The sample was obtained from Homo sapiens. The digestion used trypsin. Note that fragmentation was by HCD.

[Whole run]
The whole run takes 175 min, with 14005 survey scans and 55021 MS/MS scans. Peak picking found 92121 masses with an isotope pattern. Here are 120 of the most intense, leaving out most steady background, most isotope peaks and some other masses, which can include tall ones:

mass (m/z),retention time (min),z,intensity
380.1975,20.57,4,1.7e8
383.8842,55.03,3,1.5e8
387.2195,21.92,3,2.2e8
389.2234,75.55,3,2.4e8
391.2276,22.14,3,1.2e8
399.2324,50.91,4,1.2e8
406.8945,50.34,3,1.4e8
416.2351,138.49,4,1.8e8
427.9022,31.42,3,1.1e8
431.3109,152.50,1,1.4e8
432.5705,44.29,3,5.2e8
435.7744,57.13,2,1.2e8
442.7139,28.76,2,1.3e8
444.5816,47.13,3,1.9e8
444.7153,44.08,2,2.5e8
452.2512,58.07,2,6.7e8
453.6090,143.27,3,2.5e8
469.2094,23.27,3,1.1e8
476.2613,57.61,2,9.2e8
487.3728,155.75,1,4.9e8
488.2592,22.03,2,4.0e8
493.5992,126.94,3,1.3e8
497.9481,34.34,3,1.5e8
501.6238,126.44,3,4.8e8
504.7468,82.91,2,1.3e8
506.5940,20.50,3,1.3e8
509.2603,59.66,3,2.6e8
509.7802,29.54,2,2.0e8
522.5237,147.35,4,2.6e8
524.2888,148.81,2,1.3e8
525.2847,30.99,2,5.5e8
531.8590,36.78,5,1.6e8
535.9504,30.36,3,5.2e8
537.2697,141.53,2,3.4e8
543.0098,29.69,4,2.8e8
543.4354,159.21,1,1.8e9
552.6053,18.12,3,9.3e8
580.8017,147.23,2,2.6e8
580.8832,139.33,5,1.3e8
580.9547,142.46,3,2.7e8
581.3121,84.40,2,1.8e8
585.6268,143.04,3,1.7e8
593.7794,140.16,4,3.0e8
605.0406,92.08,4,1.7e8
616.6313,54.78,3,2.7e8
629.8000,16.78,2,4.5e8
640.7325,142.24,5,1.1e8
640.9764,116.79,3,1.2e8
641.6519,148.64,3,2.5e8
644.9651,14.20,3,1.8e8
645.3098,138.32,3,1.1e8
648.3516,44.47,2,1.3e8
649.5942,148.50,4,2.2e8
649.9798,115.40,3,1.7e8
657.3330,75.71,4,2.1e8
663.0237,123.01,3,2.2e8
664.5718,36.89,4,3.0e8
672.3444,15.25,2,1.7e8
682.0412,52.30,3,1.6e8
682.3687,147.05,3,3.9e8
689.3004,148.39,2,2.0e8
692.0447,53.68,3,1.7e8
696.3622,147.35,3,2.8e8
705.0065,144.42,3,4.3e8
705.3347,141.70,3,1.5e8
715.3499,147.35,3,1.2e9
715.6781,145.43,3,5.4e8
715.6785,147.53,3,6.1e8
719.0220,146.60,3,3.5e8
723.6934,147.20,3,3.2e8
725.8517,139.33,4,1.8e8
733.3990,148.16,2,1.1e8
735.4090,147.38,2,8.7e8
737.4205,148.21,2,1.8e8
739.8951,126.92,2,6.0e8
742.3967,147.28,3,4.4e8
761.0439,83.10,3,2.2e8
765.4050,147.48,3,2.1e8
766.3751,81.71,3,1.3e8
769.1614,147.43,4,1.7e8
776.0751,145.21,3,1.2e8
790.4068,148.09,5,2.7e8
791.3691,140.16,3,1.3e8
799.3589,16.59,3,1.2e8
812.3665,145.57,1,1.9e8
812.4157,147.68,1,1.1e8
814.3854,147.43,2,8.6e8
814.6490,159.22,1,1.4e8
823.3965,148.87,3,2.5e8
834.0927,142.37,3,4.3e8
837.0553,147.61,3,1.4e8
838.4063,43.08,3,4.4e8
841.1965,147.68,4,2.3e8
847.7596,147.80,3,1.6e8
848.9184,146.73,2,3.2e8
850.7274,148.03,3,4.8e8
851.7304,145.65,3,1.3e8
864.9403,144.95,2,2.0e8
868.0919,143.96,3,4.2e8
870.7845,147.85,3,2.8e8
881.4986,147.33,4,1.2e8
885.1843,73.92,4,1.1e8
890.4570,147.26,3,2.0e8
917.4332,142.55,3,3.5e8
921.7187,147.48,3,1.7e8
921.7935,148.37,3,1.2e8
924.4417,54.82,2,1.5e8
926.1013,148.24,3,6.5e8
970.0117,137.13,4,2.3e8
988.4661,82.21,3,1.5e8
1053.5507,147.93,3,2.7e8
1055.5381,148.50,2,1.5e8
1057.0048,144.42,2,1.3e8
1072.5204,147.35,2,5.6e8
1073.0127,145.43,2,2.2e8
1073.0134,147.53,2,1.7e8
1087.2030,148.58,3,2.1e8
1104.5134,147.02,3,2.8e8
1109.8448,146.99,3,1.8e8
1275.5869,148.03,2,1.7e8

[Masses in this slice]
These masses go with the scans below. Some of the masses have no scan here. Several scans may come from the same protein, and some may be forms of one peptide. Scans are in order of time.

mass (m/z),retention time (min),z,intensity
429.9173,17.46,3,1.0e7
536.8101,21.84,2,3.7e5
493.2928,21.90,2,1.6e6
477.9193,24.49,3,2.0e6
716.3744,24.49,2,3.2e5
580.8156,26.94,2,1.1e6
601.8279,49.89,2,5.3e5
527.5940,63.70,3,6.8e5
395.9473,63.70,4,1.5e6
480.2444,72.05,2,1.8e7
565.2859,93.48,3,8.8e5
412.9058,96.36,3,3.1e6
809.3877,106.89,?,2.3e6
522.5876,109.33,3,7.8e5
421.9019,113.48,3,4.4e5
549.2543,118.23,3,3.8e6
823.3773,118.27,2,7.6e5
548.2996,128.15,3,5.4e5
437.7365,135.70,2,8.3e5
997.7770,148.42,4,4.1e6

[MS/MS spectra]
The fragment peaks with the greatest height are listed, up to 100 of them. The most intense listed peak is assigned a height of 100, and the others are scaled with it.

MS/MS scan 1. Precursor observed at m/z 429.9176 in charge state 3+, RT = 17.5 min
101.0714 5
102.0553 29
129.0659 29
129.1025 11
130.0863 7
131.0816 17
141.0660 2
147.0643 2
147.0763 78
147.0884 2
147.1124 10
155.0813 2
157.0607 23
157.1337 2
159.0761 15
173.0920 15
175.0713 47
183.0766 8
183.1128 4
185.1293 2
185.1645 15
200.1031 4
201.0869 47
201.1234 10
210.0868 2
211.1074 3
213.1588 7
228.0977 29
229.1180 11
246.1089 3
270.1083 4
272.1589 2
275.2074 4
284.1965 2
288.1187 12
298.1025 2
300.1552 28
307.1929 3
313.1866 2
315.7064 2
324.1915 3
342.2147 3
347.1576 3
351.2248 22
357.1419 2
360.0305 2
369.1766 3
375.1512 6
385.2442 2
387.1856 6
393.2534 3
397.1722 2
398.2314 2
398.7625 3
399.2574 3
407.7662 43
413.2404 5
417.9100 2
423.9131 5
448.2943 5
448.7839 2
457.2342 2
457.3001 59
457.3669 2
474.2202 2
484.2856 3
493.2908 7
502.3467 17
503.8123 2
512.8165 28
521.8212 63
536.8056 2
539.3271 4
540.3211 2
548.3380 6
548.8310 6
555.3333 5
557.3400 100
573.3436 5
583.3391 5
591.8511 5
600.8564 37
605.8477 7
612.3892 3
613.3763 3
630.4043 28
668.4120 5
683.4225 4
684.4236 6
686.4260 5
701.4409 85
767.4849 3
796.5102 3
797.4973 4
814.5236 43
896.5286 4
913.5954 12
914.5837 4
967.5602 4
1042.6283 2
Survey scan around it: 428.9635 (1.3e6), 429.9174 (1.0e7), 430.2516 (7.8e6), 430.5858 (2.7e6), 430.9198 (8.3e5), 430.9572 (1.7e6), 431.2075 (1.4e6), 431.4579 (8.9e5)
Annotated peaks: 147.11 is y1 +K; 275.21 is y2 +K; 502.35 is y4 +AR; 630.40 is y5 +Q; 315.71 is y5²⁺; 701.44 is y6 +A; 351.22 is y6²⁺; 814.52 is y7 +I; 407.77 is y7²⁺; 913.60 is y8 +V; 457.30 is y8²⁺; 1042.63 is y9 +E; 521.82 is y9²⁺; 557.34 is y10²⁺ +A; 600.86 is y11²⁺ +S; 175.07 is b2 +SS; 246.11 is b3 +A; 375.15 is b4 +E; 474.22 is b5 +V; 129.10 is y1-H2O; 130.09 is y1-NH3; 613.38 is y5-NH3; 307.19 is y5-NH3²⁺; 797.50 is y7-NH3; 399.26 is y7-NH3²⁺; 448.78 is y8-NH3²⁺; 512.82 is y9-H2O²⁺; 548.34 is y10-H2O²⁺; 548.83 is y10-NH3²⁺; 591.85 is y11-H2O²⁺; 157.06 is b2-H2O; 228.10 is b3-H2O; 357.14 is b4-H2O; 147.08 is a2; 347.16 is a4; 423.91 is parent-H2O³⁺; 131.08 is internal SA-CO; 141.07 is internal SA-H2O; 157.13 is internal IA-CO; 159.08 is internal SA; 173.09 is internal AE-CO; 183.08 is internal AE-H2O; 185.13 is internal IA; 185.16 is internal VI-CO; 200.10 is internal AQ; 201.09 is internal AE; 201.12 is internal EV-CO; 211.11 is internal EV-H2O; 213.16 is internal VI; 229.12 is internal EV; 270.11 is internal SAE-H2O; 284.20 is internal VIA; 288.12 is internal SAE; 300.16 is internal AEV; 313.19 is internal IAQ; 387.19 is internal SAEV; 413.24 is internal AEVI; 101.07 is Q immonium; 102.06 is E immonium
Putative peptide: SSAEVIAQARKK
Posterior probability: 99%
Not ruled out: none

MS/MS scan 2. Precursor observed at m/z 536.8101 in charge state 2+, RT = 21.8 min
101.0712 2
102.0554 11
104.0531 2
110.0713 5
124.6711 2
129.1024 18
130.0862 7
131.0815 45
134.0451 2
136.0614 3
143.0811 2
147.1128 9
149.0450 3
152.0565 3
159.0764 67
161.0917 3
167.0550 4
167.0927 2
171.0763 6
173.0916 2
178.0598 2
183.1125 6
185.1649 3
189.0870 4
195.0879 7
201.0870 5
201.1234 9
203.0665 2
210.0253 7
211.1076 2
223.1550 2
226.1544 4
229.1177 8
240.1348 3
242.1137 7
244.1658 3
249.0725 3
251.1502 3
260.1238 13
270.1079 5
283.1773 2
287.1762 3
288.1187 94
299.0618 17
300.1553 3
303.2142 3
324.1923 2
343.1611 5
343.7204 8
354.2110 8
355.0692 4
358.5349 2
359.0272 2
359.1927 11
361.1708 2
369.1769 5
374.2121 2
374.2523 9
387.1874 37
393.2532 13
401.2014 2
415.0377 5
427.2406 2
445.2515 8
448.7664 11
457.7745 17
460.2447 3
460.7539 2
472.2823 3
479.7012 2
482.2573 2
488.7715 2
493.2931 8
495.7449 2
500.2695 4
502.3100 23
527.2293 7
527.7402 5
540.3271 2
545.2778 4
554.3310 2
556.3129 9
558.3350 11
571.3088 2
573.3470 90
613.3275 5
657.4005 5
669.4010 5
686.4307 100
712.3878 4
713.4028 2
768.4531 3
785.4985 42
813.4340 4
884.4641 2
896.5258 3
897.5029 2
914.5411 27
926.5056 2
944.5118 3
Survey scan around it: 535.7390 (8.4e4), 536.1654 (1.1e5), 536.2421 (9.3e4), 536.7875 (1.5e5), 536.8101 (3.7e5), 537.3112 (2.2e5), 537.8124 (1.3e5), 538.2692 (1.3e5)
Annotated peaks: 147.11 is y1 +K; 303.21 is y2 +R; 374.25 is y3 +A; 502.31 is y4 +Q; 573.35 is y5 +A; 287.18 is y5²⁺; 686.43 is y6 +I; 343.72 is y6²⁺; 785.50 is y7 +V; 393.25 is y7²⁺; 914.54 is y8 +E; 457.77 is y8²⁺; 493.29 is y9²⁺ +A; 159.08 is b2 +SA; 288.12 is b3 +E; 387.19 is b4 +V; 500.27 is b5 +I; 571.31 is b6 +A; 926.51 is b9 +QAR; 129.10 is y1-H2O; 130.09 is y1-NH3; 669.40 is y6-NH3; 896.53 is y8-H2O; 448.77 is y8-H2O²⁺; 270.11 is b3-H2O; 369.18 is b4-H2O; 482.26 is b5-H2O; 131.08 is a2; 260.12 is a3; 359.19 is a4; 173.09 is internal AE-CO; 201.09 is internal AE; 201.12 is internal EV-CO; 211.11 is internal EV-H2O; 229.12 is internal EV; 300.16 is internal AEV; 427.24 is internal AQAR; 101.07 is Q immonium; 102.06 is E immonium
Putative peptide: SAEVIAQARK
Posterior probability: 99%
Not ruled out: none

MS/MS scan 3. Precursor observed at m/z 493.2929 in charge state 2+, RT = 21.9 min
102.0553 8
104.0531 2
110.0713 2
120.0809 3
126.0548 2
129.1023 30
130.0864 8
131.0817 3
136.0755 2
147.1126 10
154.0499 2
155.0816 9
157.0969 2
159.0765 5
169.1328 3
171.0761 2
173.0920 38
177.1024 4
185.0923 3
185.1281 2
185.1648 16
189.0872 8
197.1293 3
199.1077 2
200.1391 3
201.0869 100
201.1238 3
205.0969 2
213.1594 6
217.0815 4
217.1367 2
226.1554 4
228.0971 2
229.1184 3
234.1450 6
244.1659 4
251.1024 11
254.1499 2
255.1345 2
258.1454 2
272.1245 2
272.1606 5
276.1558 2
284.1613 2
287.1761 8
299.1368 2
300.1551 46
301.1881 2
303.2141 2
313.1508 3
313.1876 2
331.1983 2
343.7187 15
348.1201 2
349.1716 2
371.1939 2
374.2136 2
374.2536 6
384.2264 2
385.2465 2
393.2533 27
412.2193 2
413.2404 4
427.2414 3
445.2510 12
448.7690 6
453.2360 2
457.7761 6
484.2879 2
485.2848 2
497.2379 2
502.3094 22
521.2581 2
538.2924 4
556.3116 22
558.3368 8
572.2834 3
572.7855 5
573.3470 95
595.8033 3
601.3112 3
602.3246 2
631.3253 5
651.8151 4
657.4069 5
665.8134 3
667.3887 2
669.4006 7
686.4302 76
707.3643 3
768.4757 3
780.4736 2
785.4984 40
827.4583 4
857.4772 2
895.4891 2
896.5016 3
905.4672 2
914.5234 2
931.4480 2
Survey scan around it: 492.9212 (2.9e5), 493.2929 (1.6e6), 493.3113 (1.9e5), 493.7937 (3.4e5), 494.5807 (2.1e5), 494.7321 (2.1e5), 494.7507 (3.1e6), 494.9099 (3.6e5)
Against scan 2, the neutral mass is about 87.03 Da lighter. The peaks in common include scan 2's y4, y5, y5²⁺, y6, y6²⁺, y7, y7²⁺ and y8²⁺. Shifted by that mass: scan 2's b3 to 201.09 (b2 here), b4 to 300.16 (b3 here), b5 to 413.24 (b4 here).
Annotated peaks: 147.11 is y1 +K; 303.21 is y2 +R; 374.25 is y3 +A; 502.31 is y4 +Q; 573.35 is y5 +A; 287.18 is y5²⁺; 686.43 is y6 +I; 343.72 is y6²⁺; 785.50 is y7 +V; 393.25 is y7²⁺; 457.78 is y8²⁺ +E; 201.09 is b2 +AE; 300.16 is b3 +V; 413.24 is b4 +I; 129.10 is y1-H2O; 130.09 is y1-NH3; 485.28 is y4-NH3; 669.40 is y6-NH3; 768.48 is y7-NH3; 448.77 is y8-H2O²⁺; 173.09 is a2; 272.16 is a3; 385.25 is a4; 484.29 is parent-H2O²⁺; 185.13 is internal IA; 185.16 is internal VI-CO; 201.12 is internal EV-CO; 213.16 is internal VI; 229.12 is internal EV; 313.19 is internal IAQ; 384.23 is internal IAQA; 427.24 is internal AQAR; 102.06 is E immonium
Putative peptide: AEVIAQARK
Posterior probability: 99%
Not ruled out: none

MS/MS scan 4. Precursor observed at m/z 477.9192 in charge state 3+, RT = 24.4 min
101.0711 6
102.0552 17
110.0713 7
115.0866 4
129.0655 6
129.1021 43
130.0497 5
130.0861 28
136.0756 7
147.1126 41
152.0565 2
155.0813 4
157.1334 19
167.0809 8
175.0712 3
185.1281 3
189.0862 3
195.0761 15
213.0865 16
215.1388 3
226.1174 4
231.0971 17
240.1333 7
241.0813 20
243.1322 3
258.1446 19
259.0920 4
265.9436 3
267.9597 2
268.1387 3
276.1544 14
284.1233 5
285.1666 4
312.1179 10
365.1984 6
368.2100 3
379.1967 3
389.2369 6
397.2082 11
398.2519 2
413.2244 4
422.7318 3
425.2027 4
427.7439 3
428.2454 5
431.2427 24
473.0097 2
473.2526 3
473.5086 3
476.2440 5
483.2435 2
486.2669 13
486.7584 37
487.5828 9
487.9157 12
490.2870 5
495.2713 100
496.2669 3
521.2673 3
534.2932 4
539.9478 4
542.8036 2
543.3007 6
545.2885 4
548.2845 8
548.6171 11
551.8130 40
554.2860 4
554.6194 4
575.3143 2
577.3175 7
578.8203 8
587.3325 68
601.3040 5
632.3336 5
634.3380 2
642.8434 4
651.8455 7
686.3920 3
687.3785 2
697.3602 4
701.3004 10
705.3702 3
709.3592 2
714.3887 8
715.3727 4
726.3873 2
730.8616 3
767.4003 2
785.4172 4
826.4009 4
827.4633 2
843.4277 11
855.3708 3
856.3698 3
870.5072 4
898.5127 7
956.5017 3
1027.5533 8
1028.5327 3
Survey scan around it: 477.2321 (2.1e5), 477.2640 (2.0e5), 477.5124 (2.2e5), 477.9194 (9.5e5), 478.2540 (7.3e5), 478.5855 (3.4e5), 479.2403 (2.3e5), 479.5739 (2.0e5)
Annotated peaks: 147.11 is y1 +K; 276.15 is y2 +E; 389.24 is y3 +L; 490.29 is y4 +T; 577.32 is y5 +S; 705.37 is y6 +Q; 431.24 is y7²⁺ +R; 495.27 is y8²⁺ +Q; 551.81 is y9²⁺ +I; 368.21 is y9³⁺; 587.33 is y10²⁺ +A; 259.09 is b2 +EE; 129.10 is y1-H2O; 130.09 is y1-NH3; 258.14 is y2-H2O; 422.73 is y7-NH3²⁺; 486.27 is y8-H2O²⁺; 486.76 is y8-NH3²⁺; 542.80 is y9-H2O²⁺; 543.30 is y9-NH3²⁺; 578.82 is y10-NH3²⁺; 642.84 is y11-H2O²⁺; 241.08 is b2-H2O; 312.12 is b3-H2O; 425.20 is b4-H2O; 709.36 is b6-H2O; 102.06 is a1; 231.10 is a2; 157.13 is internal AI-CO; 185.13 is internal AI; 189.09 is internal ST; 215.14 is internal TL; 243.13 is internal LE; 285.17 is internal QR; 398.25 is internal IQR; 413.22 is internal QRQ; 101.07 is Q immonium
Putative peptide: EEAIQRQSTLEK
Posterior probability: 99%
Not ruled out: none

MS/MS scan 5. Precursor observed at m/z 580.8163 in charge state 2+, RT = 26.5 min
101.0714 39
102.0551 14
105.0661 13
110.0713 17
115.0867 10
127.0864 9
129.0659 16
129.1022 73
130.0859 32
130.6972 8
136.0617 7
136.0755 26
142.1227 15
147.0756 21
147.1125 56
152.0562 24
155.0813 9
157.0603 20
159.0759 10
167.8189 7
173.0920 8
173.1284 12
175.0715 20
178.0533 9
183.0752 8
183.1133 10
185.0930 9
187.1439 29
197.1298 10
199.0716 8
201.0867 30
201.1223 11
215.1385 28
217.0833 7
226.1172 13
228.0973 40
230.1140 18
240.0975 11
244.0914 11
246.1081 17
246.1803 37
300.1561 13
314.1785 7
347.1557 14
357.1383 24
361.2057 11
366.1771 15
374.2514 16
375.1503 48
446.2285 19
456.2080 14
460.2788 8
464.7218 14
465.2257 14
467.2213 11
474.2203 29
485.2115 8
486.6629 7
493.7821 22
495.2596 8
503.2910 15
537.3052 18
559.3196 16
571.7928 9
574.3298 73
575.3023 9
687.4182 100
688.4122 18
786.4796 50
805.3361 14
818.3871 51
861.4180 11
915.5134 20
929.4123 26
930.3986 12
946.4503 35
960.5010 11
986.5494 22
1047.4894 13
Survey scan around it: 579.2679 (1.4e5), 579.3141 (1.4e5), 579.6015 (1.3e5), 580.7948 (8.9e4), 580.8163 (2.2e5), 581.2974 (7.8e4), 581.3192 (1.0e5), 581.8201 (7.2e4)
Relative to scan 2, this peptide measures about 88.01 Da heavier. Shared peaks include that scan's y1 and y3. Shifted by that mass, divided by the ion's charge: that scan's y9²⁺ to 537.31 (y10²⁺ here).
Annotated peaks: 147.11 is y1 +K; 374.25 is y3 +AR; 503.29 is y4 +Q(+0.98); 574.33 is y5 +A; 687.42 is y6 +I; 786.48 is y7 +V; 915.51 is y8 +E; 986.55 is y9 +A; 493.78 is y9²⁺; 537.31 is y10²⁺ +S; 175.07 is b2 +SS; 246.11 is b3 +A; 375.15 is b4 +E; 474.22 is b5 +V; 129.10 is y1-H2O; 130.09 is y1-NH3; 157.06 is b2-H2O; 228.10 is b3-H2O; 357.14 is b4-H2O; 456.21 is b5-H2O; 147.08 is a2; 347.16 is a4; 159.08 is internal SA; 173.09 is internal AE-CO; 183.08 is internal AE-H2O; 201.09 is internal AE; 300.16 is internal AEV; 102.06 is E immonium
Putative peptide: SSAEVIAQ(+0.98)ARK
Posterior probability: 99%
Not ruled out: none

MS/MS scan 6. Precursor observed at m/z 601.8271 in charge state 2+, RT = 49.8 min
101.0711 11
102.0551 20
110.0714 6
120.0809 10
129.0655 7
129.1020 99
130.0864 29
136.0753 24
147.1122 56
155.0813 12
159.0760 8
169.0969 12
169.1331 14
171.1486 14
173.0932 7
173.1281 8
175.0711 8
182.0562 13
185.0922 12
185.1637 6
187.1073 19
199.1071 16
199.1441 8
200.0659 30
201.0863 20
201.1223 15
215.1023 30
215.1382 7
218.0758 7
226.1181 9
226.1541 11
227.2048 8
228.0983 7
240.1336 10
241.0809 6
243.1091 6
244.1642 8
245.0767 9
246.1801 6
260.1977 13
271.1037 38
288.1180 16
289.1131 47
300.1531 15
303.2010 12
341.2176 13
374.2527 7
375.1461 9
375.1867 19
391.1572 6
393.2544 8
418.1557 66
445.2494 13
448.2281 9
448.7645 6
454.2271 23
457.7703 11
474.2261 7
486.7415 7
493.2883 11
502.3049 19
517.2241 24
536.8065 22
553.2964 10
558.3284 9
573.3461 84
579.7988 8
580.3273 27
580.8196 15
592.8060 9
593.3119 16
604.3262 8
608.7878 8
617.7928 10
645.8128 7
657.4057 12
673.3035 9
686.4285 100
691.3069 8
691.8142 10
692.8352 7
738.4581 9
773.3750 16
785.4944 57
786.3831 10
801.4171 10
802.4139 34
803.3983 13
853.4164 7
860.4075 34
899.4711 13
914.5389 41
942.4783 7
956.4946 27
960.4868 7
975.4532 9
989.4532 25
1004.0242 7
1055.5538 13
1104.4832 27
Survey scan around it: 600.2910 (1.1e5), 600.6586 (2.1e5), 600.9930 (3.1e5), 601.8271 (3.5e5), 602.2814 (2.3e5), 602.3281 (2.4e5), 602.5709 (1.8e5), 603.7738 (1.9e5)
Relative to scan 2, this peptide measures about 130.03 Da heavier. The peaks in common include that scan's y4, y5, y6, y7, y7²⁺, y8, y8²⁺ and y9²⁺. Moved by the same mass: that scan's b2 to 289.11 (b3 here), b3 to 418.16 (b4 here), b4 to 517.22 (b5 here).
Annotated peaks: 147.11 is y1 +K; 374.25 is y3 +AR; 502.30 is y4 +Q; 573.35 is y5 +A; 686.43 is y6 +I; 785.49 is y7 +V; 393.25 is y7²⁺; 914.54 is y8 +E; 457.77 is y8²⁺; 493.29 is y9²⁺ +A; 536.81 is y10²⁺ +S; 218.08 is b2 +(+43.01)-SS; 289.11 is b3 +A; 418.16 is b4 +E; 517.22 is b5 +V; 129.10 is y1-H2O; 130.09 is y1-NH3; 448.76 is y8-H2O²⁺; 200.07 is b2-H2O; 271.10 is b3-H2O; 593.31 is parent-NH3²⁺; 288.12 is internal SAE; 300.15 is internal AEV; 101.07 is Q immonium; 102.06 is E immonium
Putative peptide: (+43.01)-SSAEVIAQARK
Posterior probability: 90%
Not ruled out: none

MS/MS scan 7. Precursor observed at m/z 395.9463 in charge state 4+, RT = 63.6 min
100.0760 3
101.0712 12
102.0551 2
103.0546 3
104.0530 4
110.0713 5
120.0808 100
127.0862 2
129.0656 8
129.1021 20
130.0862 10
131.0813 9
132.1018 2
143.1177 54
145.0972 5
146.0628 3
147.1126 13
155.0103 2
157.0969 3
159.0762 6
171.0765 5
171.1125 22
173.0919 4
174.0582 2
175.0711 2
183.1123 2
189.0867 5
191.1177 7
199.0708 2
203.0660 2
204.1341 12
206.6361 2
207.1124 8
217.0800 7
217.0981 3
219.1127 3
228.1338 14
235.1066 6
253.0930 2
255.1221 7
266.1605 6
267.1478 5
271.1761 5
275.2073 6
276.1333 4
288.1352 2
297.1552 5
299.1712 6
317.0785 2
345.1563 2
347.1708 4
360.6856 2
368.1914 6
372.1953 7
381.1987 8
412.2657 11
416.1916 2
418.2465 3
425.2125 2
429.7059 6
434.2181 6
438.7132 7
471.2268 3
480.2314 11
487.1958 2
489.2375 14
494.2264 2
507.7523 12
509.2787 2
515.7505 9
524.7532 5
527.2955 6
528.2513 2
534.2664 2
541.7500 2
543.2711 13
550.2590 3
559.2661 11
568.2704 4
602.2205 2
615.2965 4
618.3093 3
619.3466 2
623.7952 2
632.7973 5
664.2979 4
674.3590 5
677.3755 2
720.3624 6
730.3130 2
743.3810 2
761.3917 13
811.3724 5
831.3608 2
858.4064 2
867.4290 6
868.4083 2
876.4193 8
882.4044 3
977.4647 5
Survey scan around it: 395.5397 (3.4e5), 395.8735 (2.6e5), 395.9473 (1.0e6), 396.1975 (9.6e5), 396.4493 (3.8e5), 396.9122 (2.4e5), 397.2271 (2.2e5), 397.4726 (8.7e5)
Annotated peaks: 147.11 is y1 +K; 275.21 is y2 +K; 412.27 is y3 +H; 206.64 is y3²⁺; 527.30 is y4 +D; 674.36 is y5 +F; 761.39 is y6 +S; 381.20 is y6²⁺; 876.42 is y7 +D; 438.71 is y7²⁺; 977.46 is y8 +T; 489.24 is y8²⁺; 524.75 is y9²⁺ +A; 568.27 is y10²⁺ +S; 171.11 is b2 +AV; 228.13 is b3 +G; 299.17 is b4 +A; 129.10 is y1-H2O; 130.09 is y1-NH3; 509.28 is y4-H2O; 743.38 is y6-H2O; 372.20 is y6-H2O²⁺; 858.41 is y7-H2O; 429.71 is y7-H2O²⁺; 480.23 is y8-H2O²⁺; 515.75 is y9-H2O²⁺; 559.27 is y10-H2O²⁺; 632.80 is y11-H2O²⁺; 143.12 is a2; 271.18 is a4; 101.07 is internal GA-CO; 129.07 is internal GA; 131.08 is internal SA-CO; 145.10 is internal AT-CO; 157.10 is internal VG; 159.08 is internal SA; 173.09 is internal AT; 175.07 is internal DS-CO; 189.09 is internal TD-CO; 191.12 is internal AF-CO; 199.07 is internal TD-H2O; 203.07 is internal DS; 207.11 is internal FS-CO; 217.08 is internal TD; 217.10 is internal FS-H2O; 219.11 is internal AF; 235.11 is internal FS; 253.09 is internal DH; 266.16 is internal HK; 276.13 is internal GAF; 487.20 is internal SFDH; 528.25 is internal FDHK; 110.07 is H immonium; 120.08 is F immonium
Putative peptide: AVGAFSATDSFDHKK
Posterior probability: 99%
Not ruled out: none

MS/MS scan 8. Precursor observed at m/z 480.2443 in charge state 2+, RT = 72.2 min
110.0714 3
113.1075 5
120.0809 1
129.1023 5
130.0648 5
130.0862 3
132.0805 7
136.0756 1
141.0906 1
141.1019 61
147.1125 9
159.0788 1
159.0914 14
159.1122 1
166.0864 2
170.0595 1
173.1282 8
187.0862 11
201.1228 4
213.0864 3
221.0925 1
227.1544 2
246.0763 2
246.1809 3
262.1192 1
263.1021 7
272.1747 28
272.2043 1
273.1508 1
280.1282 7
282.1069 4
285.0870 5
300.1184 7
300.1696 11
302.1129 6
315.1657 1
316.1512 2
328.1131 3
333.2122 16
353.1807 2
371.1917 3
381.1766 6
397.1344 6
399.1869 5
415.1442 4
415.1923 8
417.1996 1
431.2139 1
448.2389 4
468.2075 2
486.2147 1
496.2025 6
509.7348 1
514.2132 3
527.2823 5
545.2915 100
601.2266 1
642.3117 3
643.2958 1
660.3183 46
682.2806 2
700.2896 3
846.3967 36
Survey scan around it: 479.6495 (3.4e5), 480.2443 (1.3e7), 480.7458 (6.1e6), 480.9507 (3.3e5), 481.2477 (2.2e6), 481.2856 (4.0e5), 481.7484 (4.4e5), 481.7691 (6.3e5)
Annotated peaks: 147.11 is y1 +K; 246.18 is y2 +V; 333.21 is y3 +S; 448.24 is y4 +D; 545.29 is y5 +P; 273.15 is y5²⁺; 660.32 is y6 +D; 846.40 is y7 +W; 300.17 is b2 +IW; 415.19 is b3 +D; 129.10 is y1-H2O; 130.09 is y1-NH3; 431.21 is y4-NH3; 527.28 is y5-H2O; 642.31 is y6-H2O; 643.30 is y6-NH3; 272.17 is a2; 213.09 is internal DP; 282.11 is internal PDS-H2O; 300.12 is internal PDS; 302.11 is internal WD; 328.11 is internal DPD; 399.19 is internal PDSV; 415.14 is internal DPDS; 159.09 is W immonium
Putative peptide: IWDPDSVK
Posterior probability: 99%
Not ruled out: none

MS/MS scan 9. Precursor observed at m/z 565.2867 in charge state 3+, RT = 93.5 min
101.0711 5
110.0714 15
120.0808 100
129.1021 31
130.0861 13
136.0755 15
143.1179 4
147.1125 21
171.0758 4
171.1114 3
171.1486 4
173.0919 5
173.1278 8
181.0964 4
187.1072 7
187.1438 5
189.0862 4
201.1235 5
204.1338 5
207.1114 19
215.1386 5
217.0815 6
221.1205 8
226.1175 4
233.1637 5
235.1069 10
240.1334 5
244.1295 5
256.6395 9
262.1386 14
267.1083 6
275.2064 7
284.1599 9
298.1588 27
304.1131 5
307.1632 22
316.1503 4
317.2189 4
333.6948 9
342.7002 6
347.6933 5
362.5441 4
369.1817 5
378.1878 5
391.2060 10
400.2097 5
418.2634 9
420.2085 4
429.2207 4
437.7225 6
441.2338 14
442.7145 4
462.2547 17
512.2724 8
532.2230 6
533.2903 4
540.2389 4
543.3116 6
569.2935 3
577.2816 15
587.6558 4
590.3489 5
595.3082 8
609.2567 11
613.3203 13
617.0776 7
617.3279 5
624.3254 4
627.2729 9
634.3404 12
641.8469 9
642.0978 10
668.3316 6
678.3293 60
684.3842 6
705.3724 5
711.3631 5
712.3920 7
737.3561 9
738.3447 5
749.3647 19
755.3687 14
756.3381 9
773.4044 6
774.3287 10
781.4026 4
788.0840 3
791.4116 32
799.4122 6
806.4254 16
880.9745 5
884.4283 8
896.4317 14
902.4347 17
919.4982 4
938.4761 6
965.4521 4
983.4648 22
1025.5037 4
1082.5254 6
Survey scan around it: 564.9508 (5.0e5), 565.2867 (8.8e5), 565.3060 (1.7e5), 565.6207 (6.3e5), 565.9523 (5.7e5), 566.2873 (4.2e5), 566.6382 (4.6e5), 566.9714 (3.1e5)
Annotated peaks: 147.11 is y1 +K; 262.14 is y2 +D; 462.25 is y4 +SL; 577.28 is y5 +D; 678.33 is y6 +T; 791.41 is y7 +L; 938.48 is y8 +F; 1025.50 is y9 +S; 668.33 is b6; 755.37 is b7 +S; 378.19 is b7²⁺; 902.43 is b8 +F; 129.10 is y1-H2O; 130.09 is y1-NH3; 244.13 is y2-H2O; 773.40 is y7-H2O; 737.36 is b7-H2O; 738.34 is b7-NH3; 369.18 is b7-H2O²⁺; 884.43 is b8-H2O; 442.71 is b8-H2O²⁺; 304.11 is internal TDS; 316.15 is internal DSL; 110.07 is H immonium; 120.08 is F immonium
Putative peptide: KHETTASFLTDSLDK via the M+1 peak
Posterior probability: 99%
Not ruled out: none

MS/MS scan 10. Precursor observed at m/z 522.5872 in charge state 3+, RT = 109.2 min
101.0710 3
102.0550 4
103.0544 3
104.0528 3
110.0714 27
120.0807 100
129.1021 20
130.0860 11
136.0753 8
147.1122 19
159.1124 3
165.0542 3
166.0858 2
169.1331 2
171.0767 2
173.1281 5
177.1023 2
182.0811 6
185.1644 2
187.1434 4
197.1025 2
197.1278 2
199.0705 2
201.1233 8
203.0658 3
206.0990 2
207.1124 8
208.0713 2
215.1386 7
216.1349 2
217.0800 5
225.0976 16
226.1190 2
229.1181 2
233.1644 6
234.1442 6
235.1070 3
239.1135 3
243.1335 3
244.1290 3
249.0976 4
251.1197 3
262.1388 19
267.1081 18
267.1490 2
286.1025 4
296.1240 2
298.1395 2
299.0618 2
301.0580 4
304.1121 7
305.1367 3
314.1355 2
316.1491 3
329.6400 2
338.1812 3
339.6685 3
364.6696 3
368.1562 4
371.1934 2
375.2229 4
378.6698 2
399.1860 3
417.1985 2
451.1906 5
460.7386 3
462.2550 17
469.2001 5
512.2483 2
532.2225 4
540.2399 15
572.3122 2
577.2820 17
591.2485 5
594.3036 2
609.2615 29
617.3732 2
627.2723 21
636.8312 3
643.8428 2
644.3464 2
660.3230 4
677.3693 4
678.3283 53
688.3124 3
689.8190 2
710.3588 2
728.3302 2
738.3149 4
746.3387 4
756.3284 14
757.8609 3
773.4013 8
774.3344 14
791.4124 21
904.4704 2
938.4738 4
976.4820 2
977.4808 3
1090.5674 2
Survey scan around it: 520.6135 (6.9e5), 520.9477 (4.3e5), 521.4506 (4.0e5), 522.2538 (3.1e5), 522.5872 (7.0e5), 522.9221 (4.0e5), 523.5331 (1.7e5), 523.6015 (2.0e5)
Annotated peaks: 147.11 is y1 +K; 262.14 is y2 +D; 375.22 is y3 +L; 462.26 is y4 +S; 577.28 is y5 +D; 678.33 is y6 +T; 339.67 is y6²⁺; 791.41 is y7 +L; 938.47 is y8 +F; 267.11 is b2 +HE; 368.16 is b3 +T; 469.20 is b4 +T; 235.11 is b4²⁺; 540.24 is b5 +A; 627.27 is b6 +S; 314.14 is b6²⁺; 774.33 is b7 +F; 129.10 is y1-H2O; 130.09 is y1-NH3; 244.13 is y2-H2O; 660.32 is y6-H2O; 773.40 is y7-H2O; 460.74 is y8-H2O²⁺; 249.10 is b2-H2O; 451.19 is b4-H2O; 609.26 is b6-H2O; 305.14 is b6-H2O²⁺; 756.33 is b7-H2O; 378.67 is b7-H2O²⁺; 239.11 is a2; 512.25 is a5; 173.13 is internal SL-CO; 187.14 is internal LT-CO; 197.13 is internal LT-H2O; 199.07 is internal TD-H2O; 201.12 is internal SL; 203.07 is internal DS; 215.14 is internal LT; 217.08 is internal TD; 229.12 is internal LD; 286.10 is internal TDS-H2O; 298.14 is internal DSL-H2O; 304.11 is internal TDS; 316.15 is internal DSL; 417.20 is internal LTDS; 102.06 is E immonium; 110.07 is H immonium; 120.08 is F immonium
Putative peptide: HETTASFLTDSLDK via the M+1 peak
Posterior probability: 99%
Not ruled out: none

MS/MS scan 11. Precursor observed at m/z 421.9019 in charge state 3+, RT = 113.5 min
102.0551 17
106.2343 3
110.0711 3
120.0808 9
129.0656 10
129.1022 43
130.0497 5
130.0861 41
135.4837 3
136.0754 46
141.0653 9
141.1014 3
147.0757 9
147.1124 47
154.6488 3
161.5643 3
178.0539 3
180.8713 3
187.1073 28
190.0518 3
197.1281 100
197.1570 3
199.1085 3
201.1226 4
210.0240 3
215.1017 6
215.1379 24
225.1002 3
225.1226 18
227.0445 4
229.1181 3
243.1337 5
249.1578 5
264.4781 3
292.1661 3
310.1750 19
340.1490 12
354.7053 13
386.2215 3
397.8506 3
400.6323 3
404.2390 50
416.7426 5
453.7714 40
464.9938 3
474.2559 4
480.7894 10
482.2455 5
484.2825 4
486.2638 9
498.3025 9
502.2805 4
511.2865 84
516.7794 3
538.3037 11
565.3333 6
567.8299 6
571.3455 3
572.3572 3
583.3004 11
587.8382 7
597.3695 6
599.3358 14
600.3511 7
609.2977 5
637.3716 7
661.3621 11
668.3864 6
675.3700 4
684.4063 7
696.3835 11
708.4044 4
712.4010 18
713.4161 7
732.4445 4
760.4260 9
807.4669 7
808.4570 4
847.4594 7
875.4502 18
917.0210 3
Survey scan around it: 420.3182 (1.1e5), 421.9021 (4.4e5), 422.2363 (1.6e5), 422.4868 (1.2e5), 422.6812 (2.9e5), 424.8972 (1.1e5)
Annotated peaks: 147.11 is y1 +K; 310.18 is y2 +Y; 708.40 is y5 +REI; 354.71 is y5²⁺; 807.47 is y6 +V; 404.24 is y6²⁺; 453.77 is y7²⁺ +V; 511.29 is y8²⁺ +D; 567.83 is y9²⁺ +L; 243.13 is b2 +EL; 712.40 is b6; 129.10 is y1-H2O; 130.09 is y1-NH3; 292.17 is y2-H2O; 147.08 is y2-NH3²⁺; 502.28 is y8-H2O²⁺; 225.12 is b2-H2O; 340.15 is b3-H2O; 102.06 is a1; 215.14 is a2; 684.41 is a6; 187.11 is internal DV-CO; 201.12 is internal LD-CO; 215.10 is internal DV; 229.12 is internal LD; 498.30 is internal VREI; 136.08 is Y immonium
Putative peptide: ELDVVREIYK
Posterior probability: 99%
Not ruled out: none

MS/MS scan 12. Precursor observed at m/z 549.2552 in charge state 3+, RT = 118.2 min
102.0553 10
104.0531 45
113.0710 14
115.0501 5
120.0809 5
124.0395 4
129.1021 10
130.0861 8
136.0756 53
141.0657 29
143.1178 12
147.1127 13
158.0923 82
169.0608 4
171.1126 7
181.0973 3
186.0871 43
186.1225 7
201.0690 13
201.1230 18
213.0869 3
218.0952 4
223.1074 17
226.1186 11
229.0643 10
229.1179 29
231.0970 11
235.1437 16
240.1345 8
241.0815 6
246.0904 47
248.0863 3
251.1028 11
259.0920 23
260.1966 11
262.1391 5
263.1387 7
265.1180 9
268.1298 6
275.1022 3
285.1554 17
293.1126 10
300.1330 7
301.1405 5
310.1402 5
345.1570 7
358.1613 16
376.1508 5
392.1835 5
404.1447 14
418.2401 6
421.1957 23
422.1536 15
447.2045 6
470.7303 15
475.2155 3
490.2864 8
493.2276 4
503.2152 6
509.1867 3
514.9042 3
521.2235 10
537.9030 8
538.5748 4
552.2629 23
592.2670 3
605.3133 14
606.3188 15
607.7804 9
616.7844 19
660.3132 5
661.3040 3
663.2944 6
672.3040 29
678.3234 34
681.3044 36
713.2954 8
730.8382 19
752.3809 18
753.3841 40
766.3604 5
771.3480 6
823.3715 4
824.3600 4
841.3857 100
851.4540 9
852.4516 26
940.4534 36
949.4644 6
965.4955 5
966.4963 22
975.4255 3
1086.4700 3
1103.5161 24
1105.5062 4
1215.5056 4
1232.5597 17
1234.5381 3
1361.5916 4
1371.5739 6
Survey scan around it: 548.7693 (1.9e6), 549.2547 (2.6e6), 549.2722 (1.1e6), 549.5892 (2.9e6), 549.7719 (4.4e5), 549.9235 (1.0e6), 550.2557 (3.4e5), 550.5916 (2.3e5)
Annotated peaks: 147.11 is y1 +K; 262.14 is y2 +D; 418.24 is y3 +R; 678.32 is y5 +EM; 841.39 is y6 +Y; 421.20 is y6²⁺; 940.45 is y7 +V; 470.73 is y7²⁺; 1103.52 is y8 +Y; 552.26 is y8²⁺; 1232.56 is y9 +E; 616.78 is y9²⁺; 1361.59 is y10 +E; 681.30 is y10²⁺; 730.84 is y11²⁺ +V; 766.36 is y12²⁺ +A; 186.09 is b2 +NA; 285.16 is b3 +V; 129.10 is y1-H2O; 130.09 is y1-NH3; 660.31 is y5-H2O; 823.37 is y6-H2O; 824.36 is y6-NH3; 607.78 is y9-H2O²⁺; 672.30 is y10-H2O²⁺; 169.06 is b2-NH3; 268.13 is b3-NH3; 158.09 is a2; 143.12 is internal AV-CO; 171.11 is internal AV; 201.12 is internal VE-CO; 229.12 is internal VE; 231.10 is internal EE-CO; 235.14 is internal YV-CO; 241.08 is internal EE-H2O; 259.09 is internal EE; 263.14 is internal YV; 265.12 is internal EY-CO; 275.10 is internal EY-H2O; 293.11 is internal EY; 358.16 is internal VEE; 392.18 is internal EYV; 404.14 is internal EEY-H2O; 422.15 is internal EEY; 521.22 is internal VEEY; 102.06 is E immonium; 104.05 is M immonium; 136.08 is Y immonium
Putative peptide: NAVEEYVYEMRDK
Posterior probability: 99%
Not ruled out: none
Apparently also in the isolation window: MNVFDTELK (2+, m/z 548.77): 246.09 is b2; 260.20 is y2; 345.16 is b3; 490.29 is y4; 605.31 is y5; 752.38 is y6; 851.45 is y7; 965.50 is y8

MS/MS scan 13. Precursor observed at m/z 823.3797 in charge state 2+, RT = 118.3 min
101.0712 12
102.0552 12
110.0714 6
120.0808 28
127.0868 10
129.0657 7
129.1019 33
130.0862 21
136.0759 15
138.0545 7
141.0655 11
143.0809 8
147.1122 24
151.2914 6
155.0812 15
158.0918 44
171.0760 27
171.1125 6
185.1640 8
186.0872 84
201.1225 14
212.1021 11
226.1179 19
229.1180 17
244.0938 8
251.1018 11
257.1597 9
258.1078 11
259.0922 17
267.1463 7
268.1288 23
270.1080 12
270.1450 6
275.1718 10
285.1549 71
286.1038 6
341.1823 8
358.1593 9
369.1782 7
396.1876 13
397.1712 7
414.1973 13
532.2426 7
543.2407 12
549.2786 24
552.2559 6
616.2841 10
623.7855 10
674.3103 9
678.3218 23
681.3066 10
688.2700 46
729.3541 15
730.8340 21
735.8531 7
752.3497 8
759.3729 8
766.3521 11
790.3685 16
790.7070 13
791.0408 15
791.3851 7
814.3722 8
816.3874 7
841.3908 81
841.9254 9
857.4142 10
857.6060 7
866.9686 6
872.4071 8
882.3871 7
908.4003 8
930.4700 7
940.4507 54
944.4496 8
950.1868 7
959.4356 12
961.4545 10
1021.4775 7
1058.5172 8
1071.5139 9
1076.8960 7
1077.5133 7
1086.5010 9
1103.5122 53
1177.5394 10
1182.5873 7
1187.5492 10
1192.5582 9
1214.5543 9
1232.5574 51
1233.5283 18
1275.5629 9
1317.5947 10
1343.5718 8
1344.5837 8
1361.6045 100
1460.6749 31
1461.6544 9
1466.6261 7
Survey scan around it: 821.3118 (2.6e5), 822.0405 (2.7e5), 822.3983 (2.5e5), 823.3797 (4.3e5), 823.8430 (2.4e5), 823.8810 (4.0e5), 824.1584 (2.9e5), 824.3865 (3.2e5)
The same neutral mass as scan 12, at another charge and at about the same time. Shared peaks include scan 12's y7, y8, y8²⁺, y9, y10, y10²⁺, y11²⁺ and y12²⁺.
Annotated peaks: 147.11 is y1 +K; 549.28 is y4 +MRD; 678.32 is y5 +E; 841.39 is y6 +Y; 940.45 is y7 +V; 1103.51 is y8 +Y; 552.26 is y8²⁺; 1232.56 is y9 +E; 1361.60 is y10 +E; 681.31 is y10²⁺; 1460.67 is y11 +V; 730.83 is y11²⁺; 766.35 is y12²⁺ +A; 186.09 is b2 +NA; 285.15 is b3 +V; 414.20 is b4 +E; 543.24 is b5 +E; 129.10 is y1-H2O; 130.09 is y1-NH3; 1086.50 is y8-NH3; 1214.55 is y9-H2O; 1343.57 is y10-H2O; 1344.58 is y10-NH3; 267.15 is b3-H2O; 268.13 is b3-NH3; 396.19 is b4-H2O; 397.17 is b4-NH3; 158.09 is a2; 257.16 is a3; 814.37 is parent-H2O²⁺; 171.11 is internal AV; 201.12 is internal VE-CO; 229.12 is internal VE; 259.09 is internal EE; 358.16 is internal VEE; 102.06 is E immonium; 136.08 is Y immonium
Putative peptide: NAVEEYVYEMRDK
Posterior probability: 99%
Not ruled out: none

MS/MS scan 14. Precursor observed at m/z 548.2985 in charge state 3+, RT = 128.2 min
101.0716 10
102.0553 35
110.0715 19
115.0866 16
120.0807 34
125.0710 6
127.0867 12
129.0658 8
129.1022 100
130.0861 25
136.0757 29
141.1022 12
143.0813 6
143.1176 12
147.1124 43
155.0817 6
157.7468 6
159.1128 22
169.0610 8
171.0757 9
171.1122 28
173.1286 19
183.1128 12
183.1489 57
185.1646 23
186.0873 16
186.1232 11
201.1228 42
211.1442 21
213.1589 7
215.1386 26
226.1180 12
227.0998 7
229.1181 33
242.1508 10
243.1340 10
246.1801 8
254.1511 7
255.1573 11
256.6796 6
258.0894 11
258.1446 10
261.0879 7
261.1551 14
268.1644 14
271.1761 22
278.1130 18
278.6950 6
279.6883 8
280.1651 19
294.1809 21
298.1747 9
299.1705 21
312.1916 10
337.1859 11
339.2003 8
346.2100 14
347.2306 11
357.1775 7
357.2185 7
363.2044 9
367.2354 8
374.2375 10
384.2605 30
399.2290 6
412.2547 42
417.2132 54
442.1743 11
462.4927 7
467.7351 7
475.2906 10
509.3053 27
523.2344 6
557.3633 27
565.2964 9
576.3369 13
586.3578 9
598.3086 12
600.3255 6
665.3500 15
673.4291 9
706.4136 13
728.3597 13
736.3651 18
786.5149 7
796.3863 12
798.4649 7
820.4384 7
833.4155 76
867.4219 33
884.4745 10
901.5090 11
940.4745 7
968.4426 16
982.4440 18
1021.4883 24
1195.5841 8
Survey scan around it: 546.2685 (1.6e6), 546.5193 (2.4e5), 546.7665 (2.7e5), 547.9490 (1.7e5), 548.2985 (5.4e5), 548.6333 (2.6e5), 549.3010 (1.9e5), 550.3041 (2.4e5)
Annotated peaks: 147.11 is y1 +K; 261.16 is y2 +N; 374.24 is y3 +I; 475.29 is y4 +T; 576.34 is y5 +T; 736.37 is y6 +C(+57.02); 833.42 is y7 +P; 417.21 is y7²⁺; 467.74 is y8²⁺ +T; 1021.49 is y9 +S; 171.11 is b2 +LG; 242.15 is b3 +A; 299.17 is b4 +G; 412.25 is b5 +L; 509.31 is b6 +P; 129.10 is y1-H2O; 130.09 is y1-NH3; 143.12 is a2; 271.18 is a4; 384.26 is a5; 186.09 is internal GAG; 268.16 is internal GLP; 280.17 is internal PIS-H2O; 298.17 is internal PIS; 339.20 is internal AGLP
Putative peptide: LGAGLPISTPC(+57.02)TTINK
Posterior probability: 99%
Not ruled out: none

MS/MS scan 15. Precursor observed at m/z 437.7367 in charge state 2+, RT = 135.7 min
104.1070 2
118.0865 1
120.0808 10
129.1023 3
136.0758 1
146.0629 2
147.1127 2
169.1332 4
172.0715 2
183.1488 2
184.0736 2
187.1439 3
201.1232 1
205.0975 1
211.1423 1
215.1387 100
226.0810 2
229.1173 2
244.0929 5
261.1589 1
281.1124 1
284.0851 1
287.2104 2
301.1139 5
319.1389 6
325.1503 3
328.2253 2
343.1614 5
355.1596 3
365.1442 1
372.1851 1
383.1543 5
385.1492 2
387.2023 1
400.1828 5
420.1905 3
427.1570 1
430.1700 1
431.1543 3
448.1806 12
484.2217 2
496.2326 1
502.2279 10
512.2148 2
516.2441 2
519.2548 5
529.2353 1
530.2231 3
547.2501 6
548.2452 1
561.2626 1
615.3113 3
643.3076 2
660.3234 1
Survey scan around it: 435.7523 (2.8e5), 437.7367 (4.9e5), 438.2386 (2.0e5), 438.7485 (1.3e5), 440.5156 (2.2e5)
Annotated peaks: 118.09 is y1 +V; 215.14 is y2 +P; 328.23 is y3 +I; 205.10 is b2 +FG; 319.14 is b3 +N; 448.18 is b4 +E; 547.25 is b5 +V; 660.32 is b6 +I; 430.17 is b4-H2O; 431.15 is b4-NH3; 529.24 is b5-H2O; 530.22 is b5-NH3; 643.31 is b6-NH3; 420.19 is a4; 519.25 is a5; 172.07 is internal GN; 183.15 is internal IP-CO; 201.12 is internal EV-CO; 211.14 is internal IP; 226.08 is internal NE-H2O; 229.12 is internal EV; 244.09 is internal NE; 301.11 is internal GNE; 325.15 is internal NEV-H2O; 343.16 is internal NEV; 400.18 is internal GNEV; 120.08 is F immonium
Putative peptide: FGNEVIPV
Posterior probability: 99%
Not ruled out: none

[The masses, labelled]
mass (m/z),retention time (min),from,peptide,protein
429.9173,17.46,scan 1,SSAEVIAQARKK,DPYSL2
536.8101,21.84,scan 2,SAEVIAQARK,DPYSL2
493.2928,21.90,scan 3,AEVIAQARK,DPYSL2
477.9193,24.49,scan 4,EEAIQRQSTLEK,FMNL2
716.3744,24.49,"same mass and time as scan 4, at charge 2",EEAIQRQSTLEK,FMNL2
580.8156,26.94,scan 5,SSAEVIAQ(+0.98)ARK,DPYSL2
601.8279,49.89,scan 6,(+43.01)-SSAEVIAQARK,DPYSL2
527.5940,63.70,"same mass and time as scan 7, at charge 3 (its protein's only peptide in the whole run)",AVGAFSATDSFDHKK,PVALB (rests on one peptide)
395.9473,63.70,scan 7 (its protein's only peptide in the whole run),AVGAFSATDSFDHKK,PVALB (rests on one peptide)
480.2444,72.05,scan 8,IWDPDSVK,DPYSL2
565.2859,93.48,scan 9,KHETTASFLTDSLDK via the M+1 peak,AKAP10
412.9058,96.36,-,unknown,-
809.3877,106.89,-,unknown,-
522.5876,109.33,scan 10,HETTASFLTDSLDK via the M+1 peak,AKAP10
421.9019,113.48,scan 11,ELDVVREIYK,FMNL2
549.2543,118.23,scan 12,NAVEEYVYEMRDK,HSPA4
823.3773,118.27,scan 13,NAVEEYVYEMRDK,HSPA4
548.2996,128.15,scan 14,LGAGLPISTPC(+57.02)TTINK,ACAT1
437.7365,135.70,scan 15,FGNEVIPV,ACAT1
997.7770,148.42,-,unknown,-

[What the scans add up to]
- Scans 1, 2, 3, 5, 6 and 8: 5 peptides of Dihydropyrimidinase-related protein 2 (DPYSL2, Q16555). These scans cover residues 259-270 and 411-418 of its 572 residues.
- Scans 4 and 11: 2 peptides of Formin-like protein 2 (FMNL2, Q96PY5). These scans cover residues 433-442 and 459-470 of its 1086 residues.
- Scans 9 and 10: 2 peptides of A-kinase anchor protein 10, mitochondrial (AKAP10, O43572). These scans cover residues 191-205 of its 662 residues.
- Scans 14 and 15: 2 peptides of Acetyl-CoA acetyltransferase, mitochondrial (ACAT1, P24752). These scans cover residues 109-124 and 231-238 of its 427 residues.